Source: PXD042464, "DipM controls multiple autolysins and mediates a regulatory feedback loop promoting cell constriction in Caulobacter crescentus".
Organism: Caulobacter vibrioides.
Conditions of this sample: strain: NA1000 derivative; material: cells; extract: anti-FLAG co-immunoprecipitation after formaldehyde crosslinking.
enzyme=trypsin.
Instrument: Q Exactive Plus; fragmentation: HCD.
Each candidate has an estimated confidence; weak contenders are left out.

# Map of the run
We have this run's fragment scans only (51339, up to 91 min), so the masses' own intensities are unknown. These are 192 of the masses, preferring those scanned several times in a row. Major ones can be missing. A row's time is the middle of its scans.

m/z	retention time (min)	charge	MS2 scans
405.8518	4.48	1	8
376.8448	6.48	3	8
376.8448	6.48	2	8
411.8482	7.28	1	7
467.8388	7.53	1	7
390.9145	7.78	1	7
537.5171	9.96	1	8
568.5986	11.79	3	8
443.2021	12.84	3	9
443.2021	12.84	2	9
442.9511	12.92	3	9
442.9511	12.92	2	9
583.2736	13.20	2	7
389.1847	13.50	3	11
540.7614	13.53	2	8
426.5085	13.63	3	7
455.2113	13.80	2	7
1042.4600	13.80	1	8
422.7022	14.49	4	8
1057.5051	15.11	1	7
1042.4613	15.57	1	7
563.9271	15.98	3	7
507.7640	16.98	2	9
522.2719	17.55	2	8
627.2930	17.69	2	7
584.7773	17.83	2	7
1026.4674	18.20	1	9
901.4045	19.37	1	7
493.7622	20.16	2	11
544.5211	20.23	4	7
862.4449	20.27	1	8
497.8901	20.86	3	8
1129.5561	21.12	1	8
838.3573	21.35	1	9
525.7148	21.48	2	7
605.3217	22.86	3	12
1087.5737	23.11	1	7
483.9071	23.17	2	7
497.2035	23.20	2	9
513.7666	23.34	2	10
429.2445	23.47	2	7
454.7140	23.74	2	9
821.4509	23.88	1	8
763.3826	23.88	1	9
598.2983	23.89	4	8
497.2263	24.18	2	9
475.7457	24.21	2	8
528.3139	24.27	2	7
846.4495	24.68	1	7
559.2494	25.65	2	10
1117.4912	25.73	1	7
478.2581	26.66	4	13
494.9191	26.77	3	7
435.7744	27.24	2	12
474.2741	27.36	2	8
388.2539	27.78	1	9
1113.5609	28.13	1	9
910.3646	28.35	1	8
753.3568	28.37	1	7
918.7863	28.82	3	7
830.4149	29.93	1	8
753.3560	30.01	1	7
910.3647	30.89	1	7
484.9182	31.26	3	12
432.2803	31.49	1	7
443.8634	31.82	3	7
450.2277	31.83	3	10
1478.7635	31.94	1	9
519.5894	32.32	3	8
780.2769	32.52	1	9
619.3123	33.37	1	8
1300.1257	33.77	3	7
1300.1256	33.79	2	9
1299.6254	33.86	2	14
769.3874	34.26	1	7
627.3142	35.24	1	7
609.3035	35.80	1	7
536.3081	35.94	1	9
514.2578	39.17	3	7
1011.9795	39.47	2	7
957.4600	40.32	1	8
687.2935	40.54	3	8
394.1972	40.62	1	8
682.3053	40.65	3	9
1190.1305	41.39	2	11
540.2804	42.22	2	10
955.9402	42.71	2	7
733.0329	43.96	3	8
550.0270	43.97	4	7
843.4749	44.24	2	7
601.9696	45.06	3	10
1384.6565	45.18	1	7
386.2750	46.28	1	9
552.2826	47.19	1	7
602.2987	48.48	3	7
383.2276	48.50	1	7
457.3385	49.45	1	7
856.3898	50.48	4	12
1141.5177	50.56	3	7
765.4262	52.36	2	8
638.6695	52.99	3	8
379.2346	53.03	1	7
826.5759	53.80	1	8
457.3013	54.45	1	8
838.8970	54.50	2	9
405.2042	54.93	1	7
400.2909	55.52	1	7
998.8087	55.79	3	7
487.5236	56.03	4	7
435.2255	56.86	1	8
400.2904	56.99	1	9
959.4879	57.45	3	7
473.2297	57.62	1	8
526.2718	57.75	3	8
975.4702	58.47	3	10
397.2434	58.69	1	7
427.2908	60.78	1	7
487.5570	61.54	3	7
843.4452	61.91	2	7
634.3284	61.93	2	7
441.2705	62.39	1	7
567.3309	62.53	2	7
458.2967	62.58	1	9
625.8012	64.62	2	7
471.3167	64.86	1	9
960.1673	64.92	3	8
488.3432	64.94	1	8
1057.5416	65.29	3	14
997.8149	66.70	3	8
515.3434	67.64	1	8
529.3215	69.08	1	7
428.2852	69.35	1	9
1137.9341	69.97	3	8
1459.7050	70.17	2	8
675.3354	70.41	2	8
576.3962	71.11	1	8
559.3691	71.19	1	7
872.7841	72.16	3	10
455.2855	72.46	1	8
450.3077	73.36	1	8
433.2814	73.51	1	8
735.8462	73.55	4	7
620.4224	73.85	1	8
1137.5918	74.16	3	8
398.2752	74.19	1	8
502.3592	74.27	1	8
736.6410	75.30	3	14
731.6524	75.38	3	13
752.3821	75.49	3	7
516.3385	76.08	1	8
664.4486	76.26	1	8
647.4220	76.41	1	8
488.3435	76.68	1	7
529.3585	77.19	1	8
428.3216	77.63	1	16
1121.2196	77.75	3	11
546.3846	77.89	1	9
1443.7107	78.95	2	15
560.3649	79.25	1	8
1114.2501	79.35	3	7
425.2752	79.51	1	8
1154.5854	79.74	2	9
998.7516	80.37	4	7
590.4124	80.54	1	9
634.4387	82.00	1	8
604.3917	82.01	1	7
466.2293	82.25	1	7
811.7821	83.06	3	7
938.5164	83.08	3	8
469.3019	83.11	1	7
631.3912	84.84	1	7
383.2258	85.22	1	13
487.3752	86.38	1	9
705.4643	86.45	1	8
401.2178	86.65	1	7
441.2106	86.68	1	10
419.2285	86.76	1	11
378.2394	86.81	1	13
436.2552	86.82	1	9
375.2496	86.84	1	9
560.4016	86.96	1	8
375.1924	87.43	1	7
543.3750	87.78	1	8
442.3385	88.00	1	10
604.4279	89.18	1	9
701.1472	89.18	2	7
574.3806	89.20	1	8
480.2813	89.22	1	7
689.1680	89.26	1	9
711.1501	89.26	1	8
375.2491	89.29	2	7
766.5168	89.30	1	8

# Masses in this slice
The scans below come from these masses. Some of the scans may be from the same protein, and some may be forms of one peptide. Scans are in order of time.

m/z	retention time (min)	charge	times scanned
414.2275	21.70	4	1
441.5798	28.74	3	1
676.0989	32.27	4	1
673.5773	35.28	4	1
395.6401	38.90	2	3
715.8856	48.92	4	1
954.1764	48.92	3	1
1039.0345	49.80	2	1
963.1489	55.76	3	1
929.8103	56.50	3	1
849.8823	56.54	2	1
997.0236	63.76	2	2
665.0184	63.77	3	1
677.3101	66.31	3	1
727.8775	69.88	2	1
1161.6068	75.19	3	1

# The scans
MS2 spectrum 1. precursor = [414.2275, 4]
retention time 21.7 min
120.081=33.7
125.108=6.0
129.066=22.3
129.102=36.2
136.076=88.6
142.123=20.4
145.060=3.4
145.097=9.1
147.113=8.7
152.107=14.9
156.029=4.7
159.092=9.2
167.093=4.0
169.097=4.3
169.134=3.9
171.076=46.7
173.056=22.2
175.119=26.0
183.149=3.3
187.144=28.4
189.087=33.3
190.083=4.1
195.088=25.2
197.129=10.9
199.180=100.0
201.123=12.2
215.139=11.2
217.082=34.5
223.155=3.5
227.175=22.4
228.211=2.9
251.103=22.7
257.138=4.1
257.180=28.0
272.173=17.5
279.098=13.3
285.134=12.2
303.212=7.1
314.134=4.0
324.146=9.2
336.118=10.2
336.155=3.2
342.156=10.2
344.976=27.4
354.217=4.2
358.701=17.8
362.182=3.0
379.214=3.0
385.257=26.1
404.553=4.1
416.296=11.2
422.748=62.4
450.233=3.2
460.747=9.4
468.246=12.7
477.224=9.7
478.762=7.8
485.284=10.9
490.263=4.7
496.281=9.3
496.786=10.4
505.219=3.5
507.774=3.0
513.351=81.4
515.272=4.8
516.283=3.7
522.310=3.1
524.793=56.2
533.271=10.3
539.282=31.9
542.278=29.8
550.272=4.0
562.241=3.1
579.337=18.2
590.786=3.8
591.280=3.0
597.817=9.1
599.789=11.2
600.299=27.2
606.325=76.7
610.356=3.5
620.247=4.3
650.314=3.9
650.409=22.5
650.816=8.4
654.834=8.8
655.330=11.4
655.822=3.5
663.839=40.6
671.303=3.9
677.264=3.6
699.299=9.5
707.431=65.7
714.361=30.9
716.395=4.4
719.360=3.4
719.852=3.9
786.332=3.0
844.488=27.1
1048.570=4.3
Candidates, best first:
1. ILTDYGFHGHPLRK	very strong
Source protein: NADH-quinone oxidoreductase subunit C (nuoC, Q9A6X2)
Fragment annotation: 120.081 is immonium F, 129.102 is y1-H2O, 136.076 is immonium Y, 147.113 is y1, 167.093 is internal HG-CO, 187.144 is internal LT-CO, 189.087 is internal TD-CO, 195.088 is internal HG, 197.129 is internal LT-H2O, 199.180 is a2, 215.139 is internal LT, 217.082 is internal TD, 227.175 is b2, 251.103 is internal DY-CO, 257.138 is internal FH-CO, 257.180 is y4(2+), 279.098 is internal DY, 285.134 is internal FH, 303.212 is y2, 336.118 is internal DYG, 342.156 is internal GFH, 354.217 is y6(2+), 404.553 is y10(3+), 416.296 is y3, 422.748 is y7(2+), 496.281 is y8(2+), 496.786 is y8(2+) 13C, 505.219 is internal YGFH, 513.351 is y4, 516.283 is y9-NH3(2+), 524.793 is y9(2+), 597.817 is y10-NH3(2+), 650.409 is y5, 654.834 is y11-H2O(2+), 655.330 is y11-NH3(2+), 663.839 is y11(2+), 707.431 is y6, 714.361 is y12(2+), 844.488 is y7, 1048.570 is y9

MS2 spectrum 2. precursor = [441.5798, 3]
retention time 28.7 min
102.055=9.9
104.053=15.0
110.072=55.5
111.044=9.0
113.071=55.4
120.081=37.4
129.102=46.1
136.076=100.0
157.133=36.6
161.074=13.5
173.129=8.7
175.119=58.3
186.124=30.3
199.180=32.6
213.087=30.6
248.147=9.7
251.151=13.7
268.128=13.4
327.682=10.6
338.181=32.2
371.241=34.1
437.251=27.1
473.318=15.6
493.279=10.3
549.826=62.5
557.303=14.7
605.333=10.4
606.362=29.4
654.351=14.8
Candidates, best first:
1. LALHYAPDAPVR	strong
Source protein: Threonylcarbamoyl-AMP synthase (CCNA_03501, A0A0H3CDG1)
Fragment annotation: 110.072 is immonium H, 136.076 is immonium Y, 157.133 is a2, 175.119 is y1, 186.124 is y3(2+), 213.087 is internal PD, 251.151 is internal LH, 327.682 is y6(2+), 371.241 is y3, 557.303 is y5, 654.351 is y6

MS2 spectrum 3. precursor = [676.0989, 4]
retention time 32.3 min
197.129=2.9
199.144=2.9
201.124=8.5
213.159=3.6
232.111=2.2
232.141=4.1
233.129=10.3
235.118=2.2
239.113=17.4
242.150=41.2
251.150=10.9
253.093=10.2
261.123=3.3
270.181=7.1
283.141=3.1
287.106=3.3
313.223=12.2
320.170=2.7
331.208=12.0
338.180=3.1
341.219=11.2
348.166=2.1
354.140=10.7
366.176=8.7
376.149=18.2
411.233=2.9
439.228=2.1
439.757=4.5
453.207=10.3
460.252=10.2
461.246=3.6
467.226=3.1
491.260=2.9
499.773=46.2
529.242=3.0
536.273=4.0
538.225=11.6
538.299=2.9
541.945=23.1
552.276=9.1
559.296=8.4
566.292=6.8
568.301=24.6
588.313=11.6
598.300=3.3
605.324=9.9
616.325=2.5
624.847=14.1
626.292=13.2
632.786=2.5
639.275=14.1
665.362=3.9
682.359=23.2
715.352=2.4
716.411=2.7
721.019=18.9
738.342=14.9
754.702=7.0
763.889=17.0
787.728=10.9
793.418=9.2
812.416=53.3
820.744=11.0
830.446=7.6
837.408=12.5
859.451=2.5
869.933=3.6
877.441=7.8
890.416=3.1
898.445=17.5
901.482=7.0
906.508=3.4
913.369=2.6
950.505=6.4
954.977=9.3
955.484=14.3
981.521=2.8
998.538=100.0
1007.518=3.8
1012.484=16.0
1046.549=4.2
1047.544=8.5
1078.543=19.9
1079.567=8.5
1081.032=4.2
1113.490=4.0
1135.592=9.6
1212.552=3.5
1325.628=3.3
Candidates, best first:
1. AGLVVTHDIGDPYDIHPANKQEVGR	very strong
Source protein: Sialic acid-specific 9-O-acetylesterase (CCNA_03151, A0A0H3CCH7)
Fragment annotation: 199.144 is internal VV, 201.124 is internal VT, 213.159 is internal LV, 232.141 is y2, 233.129 is internal PY-CO, 235.118 is internal HP, 239.113 is internal TH, 242.150 is b3, 251.150 is internal IH, 253.093 is internal HD, 261.123 is internal PY, 270.181 is internal GLV, 283.141 is internal PAN, 313.223 is a4, 320.170 is internal VTH-H2O, 331.208 is y3, 338.180 is internal VTH, 341.219 is b4, 354.140 is internal THD, 366.176 is internal HDI, 376.149 is internal DPY, 411.233 is internal PANK, 453.207 is internal VTHD, 460.252 is y4, 467.226 is internal THDI, 491.260 is y9-NH3(2+), 499.773 is y9(2+), 529.242 is internal YDIH, 541.945 is y14(3+), 559.296 is y10-H2O(2+), 568.301 is y10(2+), 588.313 is y5, 616.325 is y11-NH3(2+), 624.847 is y11(2+), 626.292 is internal PYDIH, 682.359 is y12(2+), 716.411 is y6, 721.019 is y19(3+), 754.702 is y20(3+), 763.889 is y13(2+), 787.728 is y21(3+), 793.418 is b8, 812.416 is y14(2+), 820.744 is y22(3+), 830.446 is y7, 869.933 is y15(2+), 877.441 is y24(3+), 898.445 is y16(2+), 901.482 is y8, 906.508 is b9, 954.977 is y17(2+), 955.484 is y17(2+) 13C, 981.521 is y9-NH3, 998.538 is y9, 1012.484 is y18(2+), 1078.543 is b11, 1081.032 is y19(2+), 1135.592 is y10

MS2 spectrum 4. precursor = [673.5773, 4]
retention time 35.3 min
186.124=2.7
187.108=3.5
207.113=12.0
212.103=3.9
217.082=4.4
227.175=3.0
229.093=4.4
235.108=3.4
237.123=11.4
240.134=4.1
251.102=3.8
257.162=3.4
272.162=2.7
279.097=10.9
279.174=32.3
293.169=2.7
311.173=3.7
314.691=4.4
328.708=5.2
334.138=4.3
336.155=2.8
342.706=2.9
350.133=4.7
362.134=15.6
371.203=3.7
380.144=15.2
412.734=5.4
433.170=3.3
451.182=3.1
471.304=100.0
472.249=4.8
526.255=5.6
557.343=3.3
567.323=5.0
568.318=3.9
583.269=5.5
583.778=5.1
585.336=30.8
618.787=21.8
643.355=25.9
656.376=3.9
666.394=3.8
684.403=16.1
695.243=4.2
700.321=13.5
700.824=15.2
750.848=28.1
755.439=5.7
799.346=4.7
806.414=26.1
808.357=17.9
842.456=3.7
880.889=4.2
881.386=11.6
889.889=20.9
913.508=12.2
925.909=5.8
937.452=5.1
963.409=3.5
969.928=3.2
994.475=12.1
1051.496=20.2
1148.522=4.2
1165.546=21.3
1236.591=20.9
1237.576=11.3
Candidates, best first:
1. AGKNTIVASAYDTYANGGMYGDPAKR	very strong
Source protein: Sialic acid-specific 9-O-acetylesterase (CCNA_03151, A0A0H3CCH7)
Fragment annotation: 186.124 is internal GK, 207.113 is internal AY-CO, 217.082 is internal DT, 229.093 is internal NGG, 235.108 is internal AY, 240.134 is b3-NH3, 251.102 is internal YD-CO, 257.162 is b3, 279.097 is internal YD, 293.169 is b6(2+), 336.155 is internal TYA, 342.706 is b7(2+), 350.133 is internal AYD, 362.134 is internal YDT-H2O, 371.203 is b4, 380.144 is internal YDT, 412.734 is b9-H2O(2+), 433.170 is internal YGDP, 451.182 is internal AYDT, 471.304 is y4, 472.249 is b5, 526.255 is y10(2+), 557.343 is a6, 567.323 is b6-H2O, 568.318 is b6-NH3, 583.269 is y11(2+), 585.336 is b6, 618.787 is y12(2+), 643.355 is y6, 666.394 is b7-H2O, 684.403 is b7, 700.321 is y13(2+), 700.824 is y13(2+) 13C, 750.848 is y14(2+), 755.439 is b8, 799.346 is y15-H2O(2+), 806.414 is y7, 808.357 is y15(2+), 842.456 is b9, 880.889 is y16-H2O(2+), 881.386 is y16-NH3(2+), 889.889 is y16(2+), 913.508 is b10, 937.452 is y8, 994.475 is y9, 1051.496 is y10, 1148.522 is y11-NH3, 1165.546 is y11, 1236.591 is y12

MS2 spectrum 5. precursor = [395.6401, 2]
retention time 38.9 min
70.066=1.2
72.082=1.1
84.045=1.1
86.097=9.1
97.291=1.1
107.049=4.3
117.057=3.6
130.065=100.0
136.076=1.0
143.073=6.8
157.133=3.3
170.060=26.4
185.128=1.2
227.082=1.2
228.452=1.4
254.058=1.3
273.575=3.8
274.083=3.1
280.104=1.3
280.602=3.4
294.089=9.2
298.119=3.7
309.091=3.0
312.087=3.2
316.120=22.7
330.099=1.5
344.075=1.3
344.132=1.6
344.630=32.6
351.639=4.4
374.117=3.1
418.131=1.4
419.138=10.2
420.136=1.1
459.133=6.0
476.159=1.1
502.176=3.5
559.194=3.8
Candidates, best first: not identified

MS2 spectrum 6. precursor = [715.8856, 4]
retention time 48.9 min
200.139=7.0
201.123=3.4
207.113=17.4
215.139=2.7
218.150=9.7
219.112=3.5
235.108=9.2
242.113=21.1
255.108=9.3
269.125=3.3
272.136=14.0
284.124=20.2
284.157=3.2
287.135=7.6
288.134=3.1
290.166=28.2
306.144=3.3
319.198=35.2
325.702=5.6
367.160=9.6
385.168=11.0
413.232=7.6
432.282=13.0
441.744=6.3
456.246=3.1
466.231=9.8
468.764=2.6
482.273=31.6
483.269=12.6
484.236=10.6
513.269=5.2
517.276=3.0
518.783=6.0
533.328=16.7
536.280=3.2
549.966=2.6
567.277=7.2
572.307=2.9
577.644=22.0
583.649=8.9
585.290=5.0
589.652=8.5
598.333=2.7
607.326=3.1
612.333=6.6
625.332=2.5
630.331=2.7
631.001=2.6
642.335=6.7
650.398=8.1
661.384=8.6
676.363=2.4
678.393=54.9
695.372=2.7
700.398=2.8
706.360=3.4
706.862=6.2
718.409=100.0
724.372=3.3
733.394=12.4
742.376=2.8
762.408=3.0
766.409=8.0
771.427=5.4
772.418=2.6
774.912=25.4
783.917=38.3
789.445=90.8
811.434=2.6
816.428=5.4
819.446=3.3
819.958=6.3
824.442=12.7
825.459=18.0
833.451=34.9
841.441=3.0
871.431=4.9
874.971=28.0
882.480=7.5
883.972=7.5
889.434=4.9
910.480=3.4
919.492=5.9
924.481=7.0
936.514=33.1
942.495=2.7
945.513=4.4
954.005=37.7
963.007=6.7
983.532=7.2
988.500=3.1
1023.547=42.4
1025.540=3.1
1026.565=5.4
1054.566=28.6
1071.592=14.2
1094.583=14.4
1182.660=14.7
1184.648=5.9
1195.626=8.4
Candidates, best first:
1. DRPLPVFGTAKPGETVTASFAGQTLTAK	very strong
Source protein: Sialic acid-specific 9-O-acetylesterase (CCNA_03151, A0A0H3CCH7)
Fragment annotation: 200.139 is y2-H2O, 201.123 is y2-NH3, 207.113 is internal SF-CO, 215.139 is internal TL, 218.150 is y2, 219.112 is internal FA, 235.108 is internal SF, 255.108 is b2-NH3, 269.125 is internal GQT-H2O, 272.136 is b2, 284.124 is internal PGE, 287.135 is internal GQT, 288.134 is internal FGT-H2O, 290.166 is b5(2+), 306.144 is internal FGT, 319.198 is y3, 413.232 is b7(2+), 432.282 is y4, 441.744 is b8(2+), 468.764 is y9(2+), 482.273 is b4, 483.269 is b9-H2O(2+), 484.236 is internal PGETV, 518.783 is b10-H2O(2+), 533.328 is y5, 585.290 is internal PGETVT, 589.652 is b17(3+), 642.335 is b19(3+), 650.398 is a6, 661.384 is y6, 678.393 is b6, 700.398 is y7-H2O, 718.409 is y7, 733.394 is b14(2+), 771.427 is y8-H2O, 772.418 is y8-NH3, 774.912 is b15-H2O(2+), 783.917 is b15(2+), 789.445 is y8, 824.442 is b16-H2O(2+), 825.459 is b7, 833.451 is b16(2+), 874.971 is b17-H2O(2+), 882.480 is b8, 883.972 is b17(2+), 910.480 is b18-H2O(2+), 919.492 is b18(2+), 936.514 is y9, 954.005 is b19-H2O(2+), 963.007 is b19(2+), 983.532 is b9, 1023.547 is y10, 1026.565 is a10, 1054.566 is b10, 1094.583 is y11, 1182.660 is b11, 1195.626 is y12

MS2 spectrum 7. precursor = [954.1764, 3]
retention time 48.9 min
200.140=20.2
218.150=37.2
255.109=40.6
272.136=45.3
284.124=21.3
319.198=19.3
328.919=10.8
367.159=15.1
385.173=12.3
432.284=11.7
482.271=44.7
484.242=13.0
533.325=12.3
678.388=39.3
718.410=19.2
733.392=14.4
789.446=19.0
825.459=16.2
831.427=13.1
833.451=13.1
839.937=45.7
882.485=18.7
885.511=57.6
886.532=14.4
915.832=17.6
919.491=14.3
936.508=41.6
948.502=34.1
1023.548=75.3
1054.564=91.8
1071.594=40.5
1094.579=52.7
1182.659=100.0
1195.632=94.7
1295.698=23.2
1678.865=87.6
Same neutral mass as scan 6, in a different charge state and at about the same time. The peaks in common include that scan's y4, y5, y7, y8, y9, y10, y11 and y12.
Candidates, best first:
1. DRPLPVFGTAKPGETVTASFAGQTLTAK	very strong
Source protein: Sialic acid-specific 9-O-acetylesterase (CCNA_03151, A0A0H3CCH7)
Fragment annotation: 200.140 is y2-H2O, 218.150 is y2, 255.109 is b2-NH3, 272.136 is b2, 284.124 is internal PGE, 319.198 is y3, 385.173 is internal PGET, 432.284 is y4, 482.271 is b4, 484.242 is internal PGETV, 533.325 is y5, 678.388 is b6, 718.410 is y7, 733.392 is b14(2+), 789.446 is y8, 825.459 is b7, 831.427 is y17-NH3(2+), 833.451 is b16(2+), 839.937 is y17(2+), 882.485 is b8, 915.832 is y27(3+), 919.491 is b18(2+), 936.508 is y9, 948.502 is precursor-NH3(3+), 1023.548 is y10, 1054.564 is b10, 1094.579 is y11, 1182.659 is b11, 1195.632 is y12, 1678.865 is y17

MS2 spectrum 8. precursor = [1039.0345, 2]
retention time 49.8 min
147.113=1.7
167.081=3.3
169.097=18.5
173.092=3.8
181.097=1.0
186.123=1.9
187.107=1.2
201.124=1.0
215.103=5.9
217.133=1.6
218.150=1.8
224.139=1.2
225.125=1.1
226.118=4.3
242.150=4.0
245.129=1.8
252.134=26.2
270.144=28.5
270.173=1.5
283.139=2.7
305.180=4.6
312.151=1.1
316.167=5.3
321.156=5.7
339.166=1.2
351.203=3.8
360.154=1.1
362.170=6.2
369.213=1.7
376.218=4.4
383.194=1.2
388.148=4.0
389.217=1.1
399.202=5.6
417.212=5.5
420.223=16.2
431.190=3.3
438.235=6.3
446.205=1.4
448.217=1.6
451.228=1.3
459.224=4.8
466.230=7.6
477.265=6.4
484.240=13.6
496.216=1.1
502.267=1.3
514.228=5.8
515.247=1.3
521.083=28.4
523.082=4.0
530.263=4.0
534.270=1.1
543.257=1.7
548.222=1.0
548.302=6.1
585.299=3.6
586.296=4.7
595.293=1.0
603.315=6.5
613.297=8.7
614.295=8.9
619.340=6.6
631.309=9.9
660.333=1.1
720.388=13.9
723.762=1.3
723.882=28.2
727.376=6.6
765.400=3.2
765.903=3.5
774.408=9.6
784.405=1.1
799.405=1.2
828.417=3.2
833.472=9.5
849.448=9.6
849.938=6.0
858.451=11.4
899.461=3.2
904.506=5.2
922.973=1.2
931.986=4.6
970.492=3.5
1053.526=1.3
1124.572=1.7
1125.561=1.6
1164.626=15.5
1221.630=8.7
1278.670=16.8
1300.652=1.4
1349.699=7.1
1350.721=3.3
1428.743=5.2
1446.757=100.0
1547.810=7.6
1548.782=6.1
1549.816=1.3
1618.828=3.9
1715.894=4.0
Candidates, best first:
1. VDFPATPAGGPYAITAATASAK	very strong
Source protein: Sialic acid-specific 9-O-acetylesterase (CCNA_03151, A0A0H3CCH7)
Fragment annotation: 147.113 is y1, 169.097 is internal PA, 173.092 is internal AT, 187.107 is a2, 201.124 is y2-NH3, 215.103 is b2, 217.133 is internal FP-CO, 218.150 is y2, 226.118 is internal PAG, 245.129 is internal FP, 252.134 is internal PAT-H2O, 270.144 is internal PAT, 283.139 is internal PAGG, 305.180 is y3, 316.167 is internal FPA, 360.154 is internal DFP, 362.170 is b3, 376.218 is y4, 417.212 is internal FPAT, 431.190 is internal DFPA, 438.235 is internal PATPA, 459.224 is b4, 477.265 is y5, 502.267 is a5, 530.263 is b5, 543.257 is internal PAGGPY, 548.302 is y6, 603.315 is a6, 613.297 is b6-H2O, 619.340 is y7, 631.309 is b6, 720.388 is y8, 723.882 is y16(2+), 765.400 is y17-H2O(2+), 765.903 is y17-H2O(2+) 13C, 774.408 is y17(2+), 799.405 is b8, 833.472 is y9, 849.448 is y19-H2O(2+), 849.938 is y19-NH3(2+), 858.451 is y19(2+), 904.506 is y10, 922.973 is y20-H2O(2+), 931.986 is y20(2+), 1164.626 is y12, 1278.670 is y14, 1349.699 is y15, 1428.743 is y16-H2O, 1446.757 is y16, 1547.810 is y17, 1618.828 is y18, 1715.894 is y19

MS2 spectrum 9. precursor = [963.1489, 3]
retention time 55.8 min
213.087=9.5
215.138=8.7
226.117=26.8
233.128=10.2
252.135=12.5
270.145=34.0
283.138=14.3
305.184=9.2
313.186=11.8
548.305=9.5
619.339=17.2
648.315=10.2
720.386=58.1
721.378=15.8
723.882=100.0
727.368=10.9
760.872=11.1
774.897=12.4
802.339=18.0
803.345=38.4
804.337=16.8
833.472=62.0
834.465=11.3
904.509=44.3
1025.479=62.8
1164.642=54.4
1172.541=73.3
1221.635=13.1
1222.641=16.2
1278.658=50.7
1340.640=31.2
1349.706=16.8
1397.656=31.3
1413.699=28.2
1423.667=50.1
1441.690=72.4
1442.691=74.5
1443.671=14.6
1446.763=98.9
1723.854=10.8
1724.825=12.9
Against scan 8, the neutral mass is about 810.37 Da heavier. Recurring here: scan 8's y8, y9, y10, y12, y14, y15, y16 and y16(2+). Shifted by that mass: that scan's b2 to 1025.479 (b10 here), b3 to 1172.541 (b11 here), b5 to 1340.640 (b13 here), b6 to 1441.690 (b14 here).
Candidates, best first:
1. AGPDGAWRVDFPATPAGGPYAITAATASAK	very strong
Source protein: Sialic acid-specific 9-O-acetylesterase (CCNA_03151, A0A0H3CCH7)
Fragment annotation: 213.087 is internal PD, 215.138 is internal IT, 226.117 is b3, 252.135 is internal PAT-H2O, 270.145 is internal PAT, 283.138 is internal PAGG, 305.184 is y3, 548.305 is y6, 619.339 is y7, 720.386 is y8, 723.882 is y16(2+), 760.872 is b15-H2O(2+), 833.472 is y9, 904.509 is y10, 1025.479 is b10, 1164.642 is y12, 1172.541 is b11, 1221.635 is y13, 1222.641 is y13 13C, 1278.658 is y14, 1340.640 is b13, 1349.706 is y15, 1413.699 is a14, 1423.667 is b14-H2O, 1441.690 is b14, 1442.691 is b14 13C, 1446.763 is y16

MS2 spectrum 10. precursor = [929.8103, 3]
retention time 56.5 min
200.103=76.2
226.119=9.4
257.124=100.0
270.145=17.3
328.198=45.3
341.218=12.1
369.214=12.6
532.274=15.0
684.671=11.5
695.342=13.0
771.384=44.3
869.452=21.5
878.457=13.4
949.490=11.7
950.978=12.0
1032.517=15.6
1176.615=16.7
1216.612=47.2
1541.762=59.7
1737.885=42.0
Candidates, best first:
1. AQGVPTAVYYPVPMHVQAPYAQFPR	strong
Source protein: 3-amino-5-hydroxybenzoic acid synthase family (CCNA_03726, A0A0H3CCY7)
Fragment annotation: 200.103 is b2, 257.124 is b3, 270.145 is internal PTA, 369.214 is internal VPTA, 532.274 is internal PTAVY, 695.342 is internal PTAVYY, 771.384 is y13(2+), 869.452 is y15(2+), 878.457 is y7, 949.490 is y8, 950.978 is y16(2+), 1032.517 is y17(2+), 1176.615 is y10, 1216.612 is y21(2+), 1541.762 is y13, 1737.885 is y15

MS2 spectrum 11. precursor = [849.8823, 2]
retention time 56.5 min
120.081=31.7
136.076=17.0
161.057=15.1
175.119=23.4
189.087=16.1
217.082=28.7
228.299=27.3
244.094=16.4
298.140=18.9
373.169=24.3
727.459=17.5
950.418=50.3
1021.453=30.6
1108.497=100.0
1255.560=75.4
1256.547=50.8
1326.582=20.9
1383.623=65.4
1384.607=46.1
Candidates, best first:
1. DTVGAFSASC(+57.02)FYFAR	very strong
Source protein: Sialic acid-specific 9-O-acetylesterase (CCNA_03151, A0A0H3CCH7)
Fragment annotation: 120.081 is immonium F, 136.076 is immonium Y, 175.119 is y1, 189.087 is a2, 217.082 is b2, 298.140 is b3-H2O, 373.169 is b4, 950.418 is y7, 1021.453 is y8, 1108.497 is y9, 1255.560 is y10, 1326.582 is y11, 1383.623 is y12

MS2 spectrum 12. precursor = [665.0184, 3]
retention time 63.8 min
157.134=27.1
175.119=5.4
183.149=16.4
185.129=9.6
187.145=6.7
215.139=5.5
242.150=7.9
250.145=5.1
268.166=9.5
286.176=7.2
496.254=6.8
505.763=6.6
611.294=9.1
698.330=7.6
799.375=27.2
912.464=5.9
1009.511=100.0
Candidates, best first:
1. ALTLADGTQLPLTSWSYR	strong
Source protein: Sialic acid-specific 9-O-acetylesterase (CCNA_03151, A0A0H3CCH7)
Fragment annotation: 157.134 is a2, 175.119 is y1, 185.129 is b2, 187.145 is internal LT-CO, 215.139 is internal LT, 242.150 is internal QL, 268.166 is b3-H2O, 286.176 is b3, 496.254 is y8-H2O(2+), 611.294 is y4, 698.330 is y5, 799.375 is y6, 912.464 is y7, 1009.511 is y8

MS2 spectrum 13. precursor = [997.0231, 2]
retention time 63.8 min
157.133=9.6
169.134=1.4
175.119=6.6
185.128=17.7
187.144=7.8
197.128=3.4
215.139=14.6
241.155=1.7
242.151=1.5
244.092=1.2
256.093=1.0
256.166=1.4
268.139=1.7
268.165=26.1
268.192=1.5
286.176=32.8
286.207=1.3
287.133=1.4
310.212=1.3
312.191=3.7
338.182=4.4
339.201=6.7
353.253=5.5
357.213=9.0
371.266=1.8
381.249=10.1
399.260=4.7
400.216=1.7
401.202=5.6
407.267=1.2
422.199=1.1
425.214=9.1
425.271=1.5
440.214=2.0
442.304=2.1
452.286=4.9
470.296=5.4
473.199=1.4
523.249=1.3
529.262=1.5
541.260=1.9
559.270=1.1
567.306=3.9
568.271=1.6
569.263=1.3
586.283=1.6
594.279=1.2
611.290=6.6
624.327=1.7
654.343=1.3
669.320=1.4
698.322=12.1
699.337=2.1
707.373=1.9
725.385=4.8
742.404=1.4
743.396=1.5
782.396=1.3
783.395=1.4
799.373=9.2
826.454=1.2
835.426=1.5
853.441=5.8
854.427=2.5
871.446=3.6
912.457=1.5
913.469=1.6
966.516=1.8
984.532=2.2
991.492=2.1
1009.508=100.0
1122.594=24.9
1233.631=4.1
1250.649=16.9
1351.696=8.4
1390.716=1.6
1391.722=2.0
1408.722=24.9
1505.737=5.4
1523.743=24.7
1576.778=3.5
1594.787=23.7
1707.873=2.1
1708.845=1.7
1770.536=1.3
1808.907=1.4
Same neutral mass as scan 12, at another charge and at about the same time. Recurring here: that scan's b2, b3, y1, y4, y5, y6, y7 and y8.
Candidates, best first:
1. ALTLADGTQLPLTSWSYR	very strong
Source protein: Sialic acid-specific 9-O-acetylesterase (CCNA_03151, A0A0H3CCH7)
Fragment annotation: 157.133 is a2, 175.119 is y1, 185.128 is b2, 187.144 is internal LT-CO, 197.128 is internal LT-H2O, 215.139 is internal LT, 242.151 is internal QL, 244.092 is internal ADG, 268.165 is b3-H2O, 286.176 is b3, 287.133 is internal GTQ, 312.191 is internal PLT, 338.182 is y2, 339.201 is internal QLP, 371.266 is a4, 381.249 is b4-H2O, 399.260 is b4, 400.216 is internal GTQL, 401.202 is internal TLAD, 425.214 is y3, 442.304 is a5, 452.286 is b5-H2O, 470.296 is b5, 567.306 is b6-H2O, 611.290 is y4, 624.327 is b7-H2O, 698.322 is y5, 725.385 is b8-H2O, 743.396 is b8, 799.373 is y6, 853.441 is b9-H2O, 871.446 is b9, 912.457 is y7, 913.469 is y7 13C, 966.516 is b10-H2O, 984.532 is b10, 991.492 is y8-H2O, 1009.508 is y8, 1122.594 is y9, 1233.631 is y10-NH3, 1250.649 is y10, 1351.696 is y11, 1390.716 is y12-H2O, 1391.722 is y12-H2O 13C, 1408.722 is y12, 1505.737 is y13-H2O, 1523.743 is y13, 1576.778 is y14-H2O, 1594.787 is y14, 1707.873 is y15, 1808.907 is y16

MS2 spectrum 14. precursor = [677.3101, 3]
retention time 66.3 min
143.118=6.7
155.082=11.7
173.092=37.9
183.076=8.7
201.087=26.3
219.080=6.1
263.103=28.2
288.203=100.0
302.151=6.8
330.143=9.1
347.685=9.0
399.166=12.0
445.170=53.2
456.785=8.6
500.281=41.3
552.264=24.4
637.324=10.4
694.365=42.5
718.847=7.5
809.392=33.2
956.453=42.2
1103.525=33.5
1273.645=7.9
Candidates, best first:
1. EAFDMYGIFFDGHPDLR	very strong
Source protein: NADH-quinone oxidoreductase subunit C (nuoC, Q9A6X2)
Fragment annotation: 173.092 is a2, 183.076 is b2-H2O, 201.087 is b2, 263.103 is internal FD, 288.203 is y2, 330.143 is b3-H2O, 347.685 is y6(2+), 445.170 is b4-H2O, 500.281 is y4, 552.264 is y9(2+), 637.324 is y11(2+), 694.365 is y6, 718.847 is y12(2+), 809.392 is y7, 956.453 is y8, 1103.525 is y9, 1273.645 is y11

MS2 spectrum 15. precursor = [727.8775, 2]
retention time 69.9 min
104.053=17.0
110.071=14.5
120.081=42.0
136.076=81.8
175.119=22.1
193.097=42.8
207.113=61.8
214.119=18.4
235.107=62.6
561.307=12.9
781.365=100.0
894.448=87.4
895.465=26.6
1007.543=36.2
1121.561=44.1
Candidates, best first:
1. AYVNLLGAFMAER	very strong
Source protein: Sialic acid-specific 9-O-acetylesterase (CCNA_03151, A0A0H3CCH7)
Fragment annotation: 104.053 is immonium M, 120.081 is immonium F, 136.076 is immonium Y, 175.119 is y1, 207.113 is a2, 214.119 is internal VN, 235.107 is b2, 561.307 is b5, 781.365 is y7, 894.448 is y8

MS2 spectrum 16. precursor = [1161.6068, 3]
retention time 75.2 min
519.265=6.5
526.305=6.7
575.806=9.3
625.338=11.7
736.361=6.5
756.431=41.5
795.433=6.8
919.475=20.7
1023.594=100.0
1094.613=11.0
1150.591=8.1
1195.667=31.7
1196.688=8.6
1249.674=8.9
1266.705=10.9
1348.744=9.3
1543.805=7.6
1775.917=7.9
Candidates, best first:
1. RLGQAPDMPALVVQLADYGGYATAPGLPAGTAALR isolated at M+1	weak
2. RLGQAPDMPALVVQ(+0.98)LADYGGYATAPGLPAGTAALR	very weak
Deamidation and a 13C precursor both add about 1 Da.
Source protein: Sialic acid-specific 9-O-acetylesterase (CCNA_03151, A0A0H3CCH7)
Fragment annotation, assuming the first: 519.265 is b10(2+), 526.305 is b5, 575.806 is b11(2+), 625.338 is b12(2+), 756.431 is y8, 795.433 is b15(2+), 1023.594 is y11, 1094.613 is y12, 1150.591 is b11, 1195.667 is y13, 1249.674 is b12, 1266.705 is y14, 1348.744 is b13, 1543.805 is y17, 1775.917 is b17

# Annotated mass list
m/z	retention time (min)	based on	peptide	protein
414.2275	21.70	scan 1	ILTDYGFHGHPLRK	nuoC
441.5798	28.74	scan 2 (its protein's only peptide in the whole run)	LALHYAPDAPVR	Threonylcarbamoyl-AMP synthase (A0A0H3CDG1) (rests on one peptide)
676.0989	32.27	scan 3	AGLVVTHDIGDPYDIHPANKQEVGR	Sialic acid-specific 9-O-acetylesterase (A0A0H3CCH7)
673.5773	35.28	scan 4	AGKNTIVASAYDTYANGGMYGDPAKR	Sialic acid-specific 9-O-acetylesterase (A0A0H3CCH7)
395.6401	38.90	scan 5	unassigned	-
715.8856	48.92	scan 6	DRPLPVFGTAKPGETVTASFAGQTLTAK	Sialic acid-specific 9-O-acetylesterase (A0A0H3CCH7)
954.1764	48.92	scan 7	DRPLPVFGTAKPGETVTASFAGQTLTAK	Sialic acid-specific 9-O-acetylesterase (A0A0H3CCH7)
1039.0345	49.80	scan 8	VDFPATPAGGPYAITAATASAK	Sialic acid-specific 9-O-acetylesterase (A0A0H3CCH7)
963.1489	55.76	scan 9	AGPDGAWRVDFPATPAGGPYAITAATASAK	Sialic acid-specific 9-O-acetylesterase (A0A0H3CCH7)
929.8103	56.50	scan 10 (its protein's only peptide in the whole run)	AQGVPTAVYYPVPMHVQAPYAQFPR	3-amino-5-hydroxybenzoic acid synthase family (A0A0H3CCY7) (rests on one peptide)
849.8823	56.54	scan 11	DTVGAFSASC(+57.02)FYFAR	Sialic acid-specific 9-O-acetylesterase (A0A0H3CCH7)
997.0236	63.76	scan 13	ALTLADGTQLPLTSWSYR	Sialic acid-specific 9-O-acetylesterase (A0A0H3CCH7)
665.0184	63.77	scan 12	ALTLADGTQLPLTSWSYR	Sialic acid-specific 9-O-acetylesterase (A0A0H3CCH7)
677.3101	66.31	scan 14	EAFDMYGIFFDGHPDLR	nuoC
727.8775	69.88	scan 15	AYVNLLGAFMAER	Sialic acid-specific 9-O-acetylesterase (A0A0H3CCH7)
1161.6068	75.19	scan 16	RLGQAPDMPALVVQLADYGGYATAPGLPAGTAALR isolated at M+1 (uncertain)	Sialic acid-specific 9-O-acetylesterase (A0A0H3CCH7)

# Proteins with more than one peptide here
- Scans 1 and 14: 2 peptides of NADH-quinone oxidoreductase subunit C (nuoC, Q9A6X2). These scans cover residues 114-130 and 132-145 of its 197 residues.
- Scans 3, 4, 6, 7, 8, 9, 11, 12, 13, 15 and 16: 9 peptides of Sialic acid-specific 9-O-acetylesterase (CCNA_03151, A0A0H3CCH7). These scans cover residues 36-93, 165-179, 347-390, 443-490 and 503-527 of its 637 residues.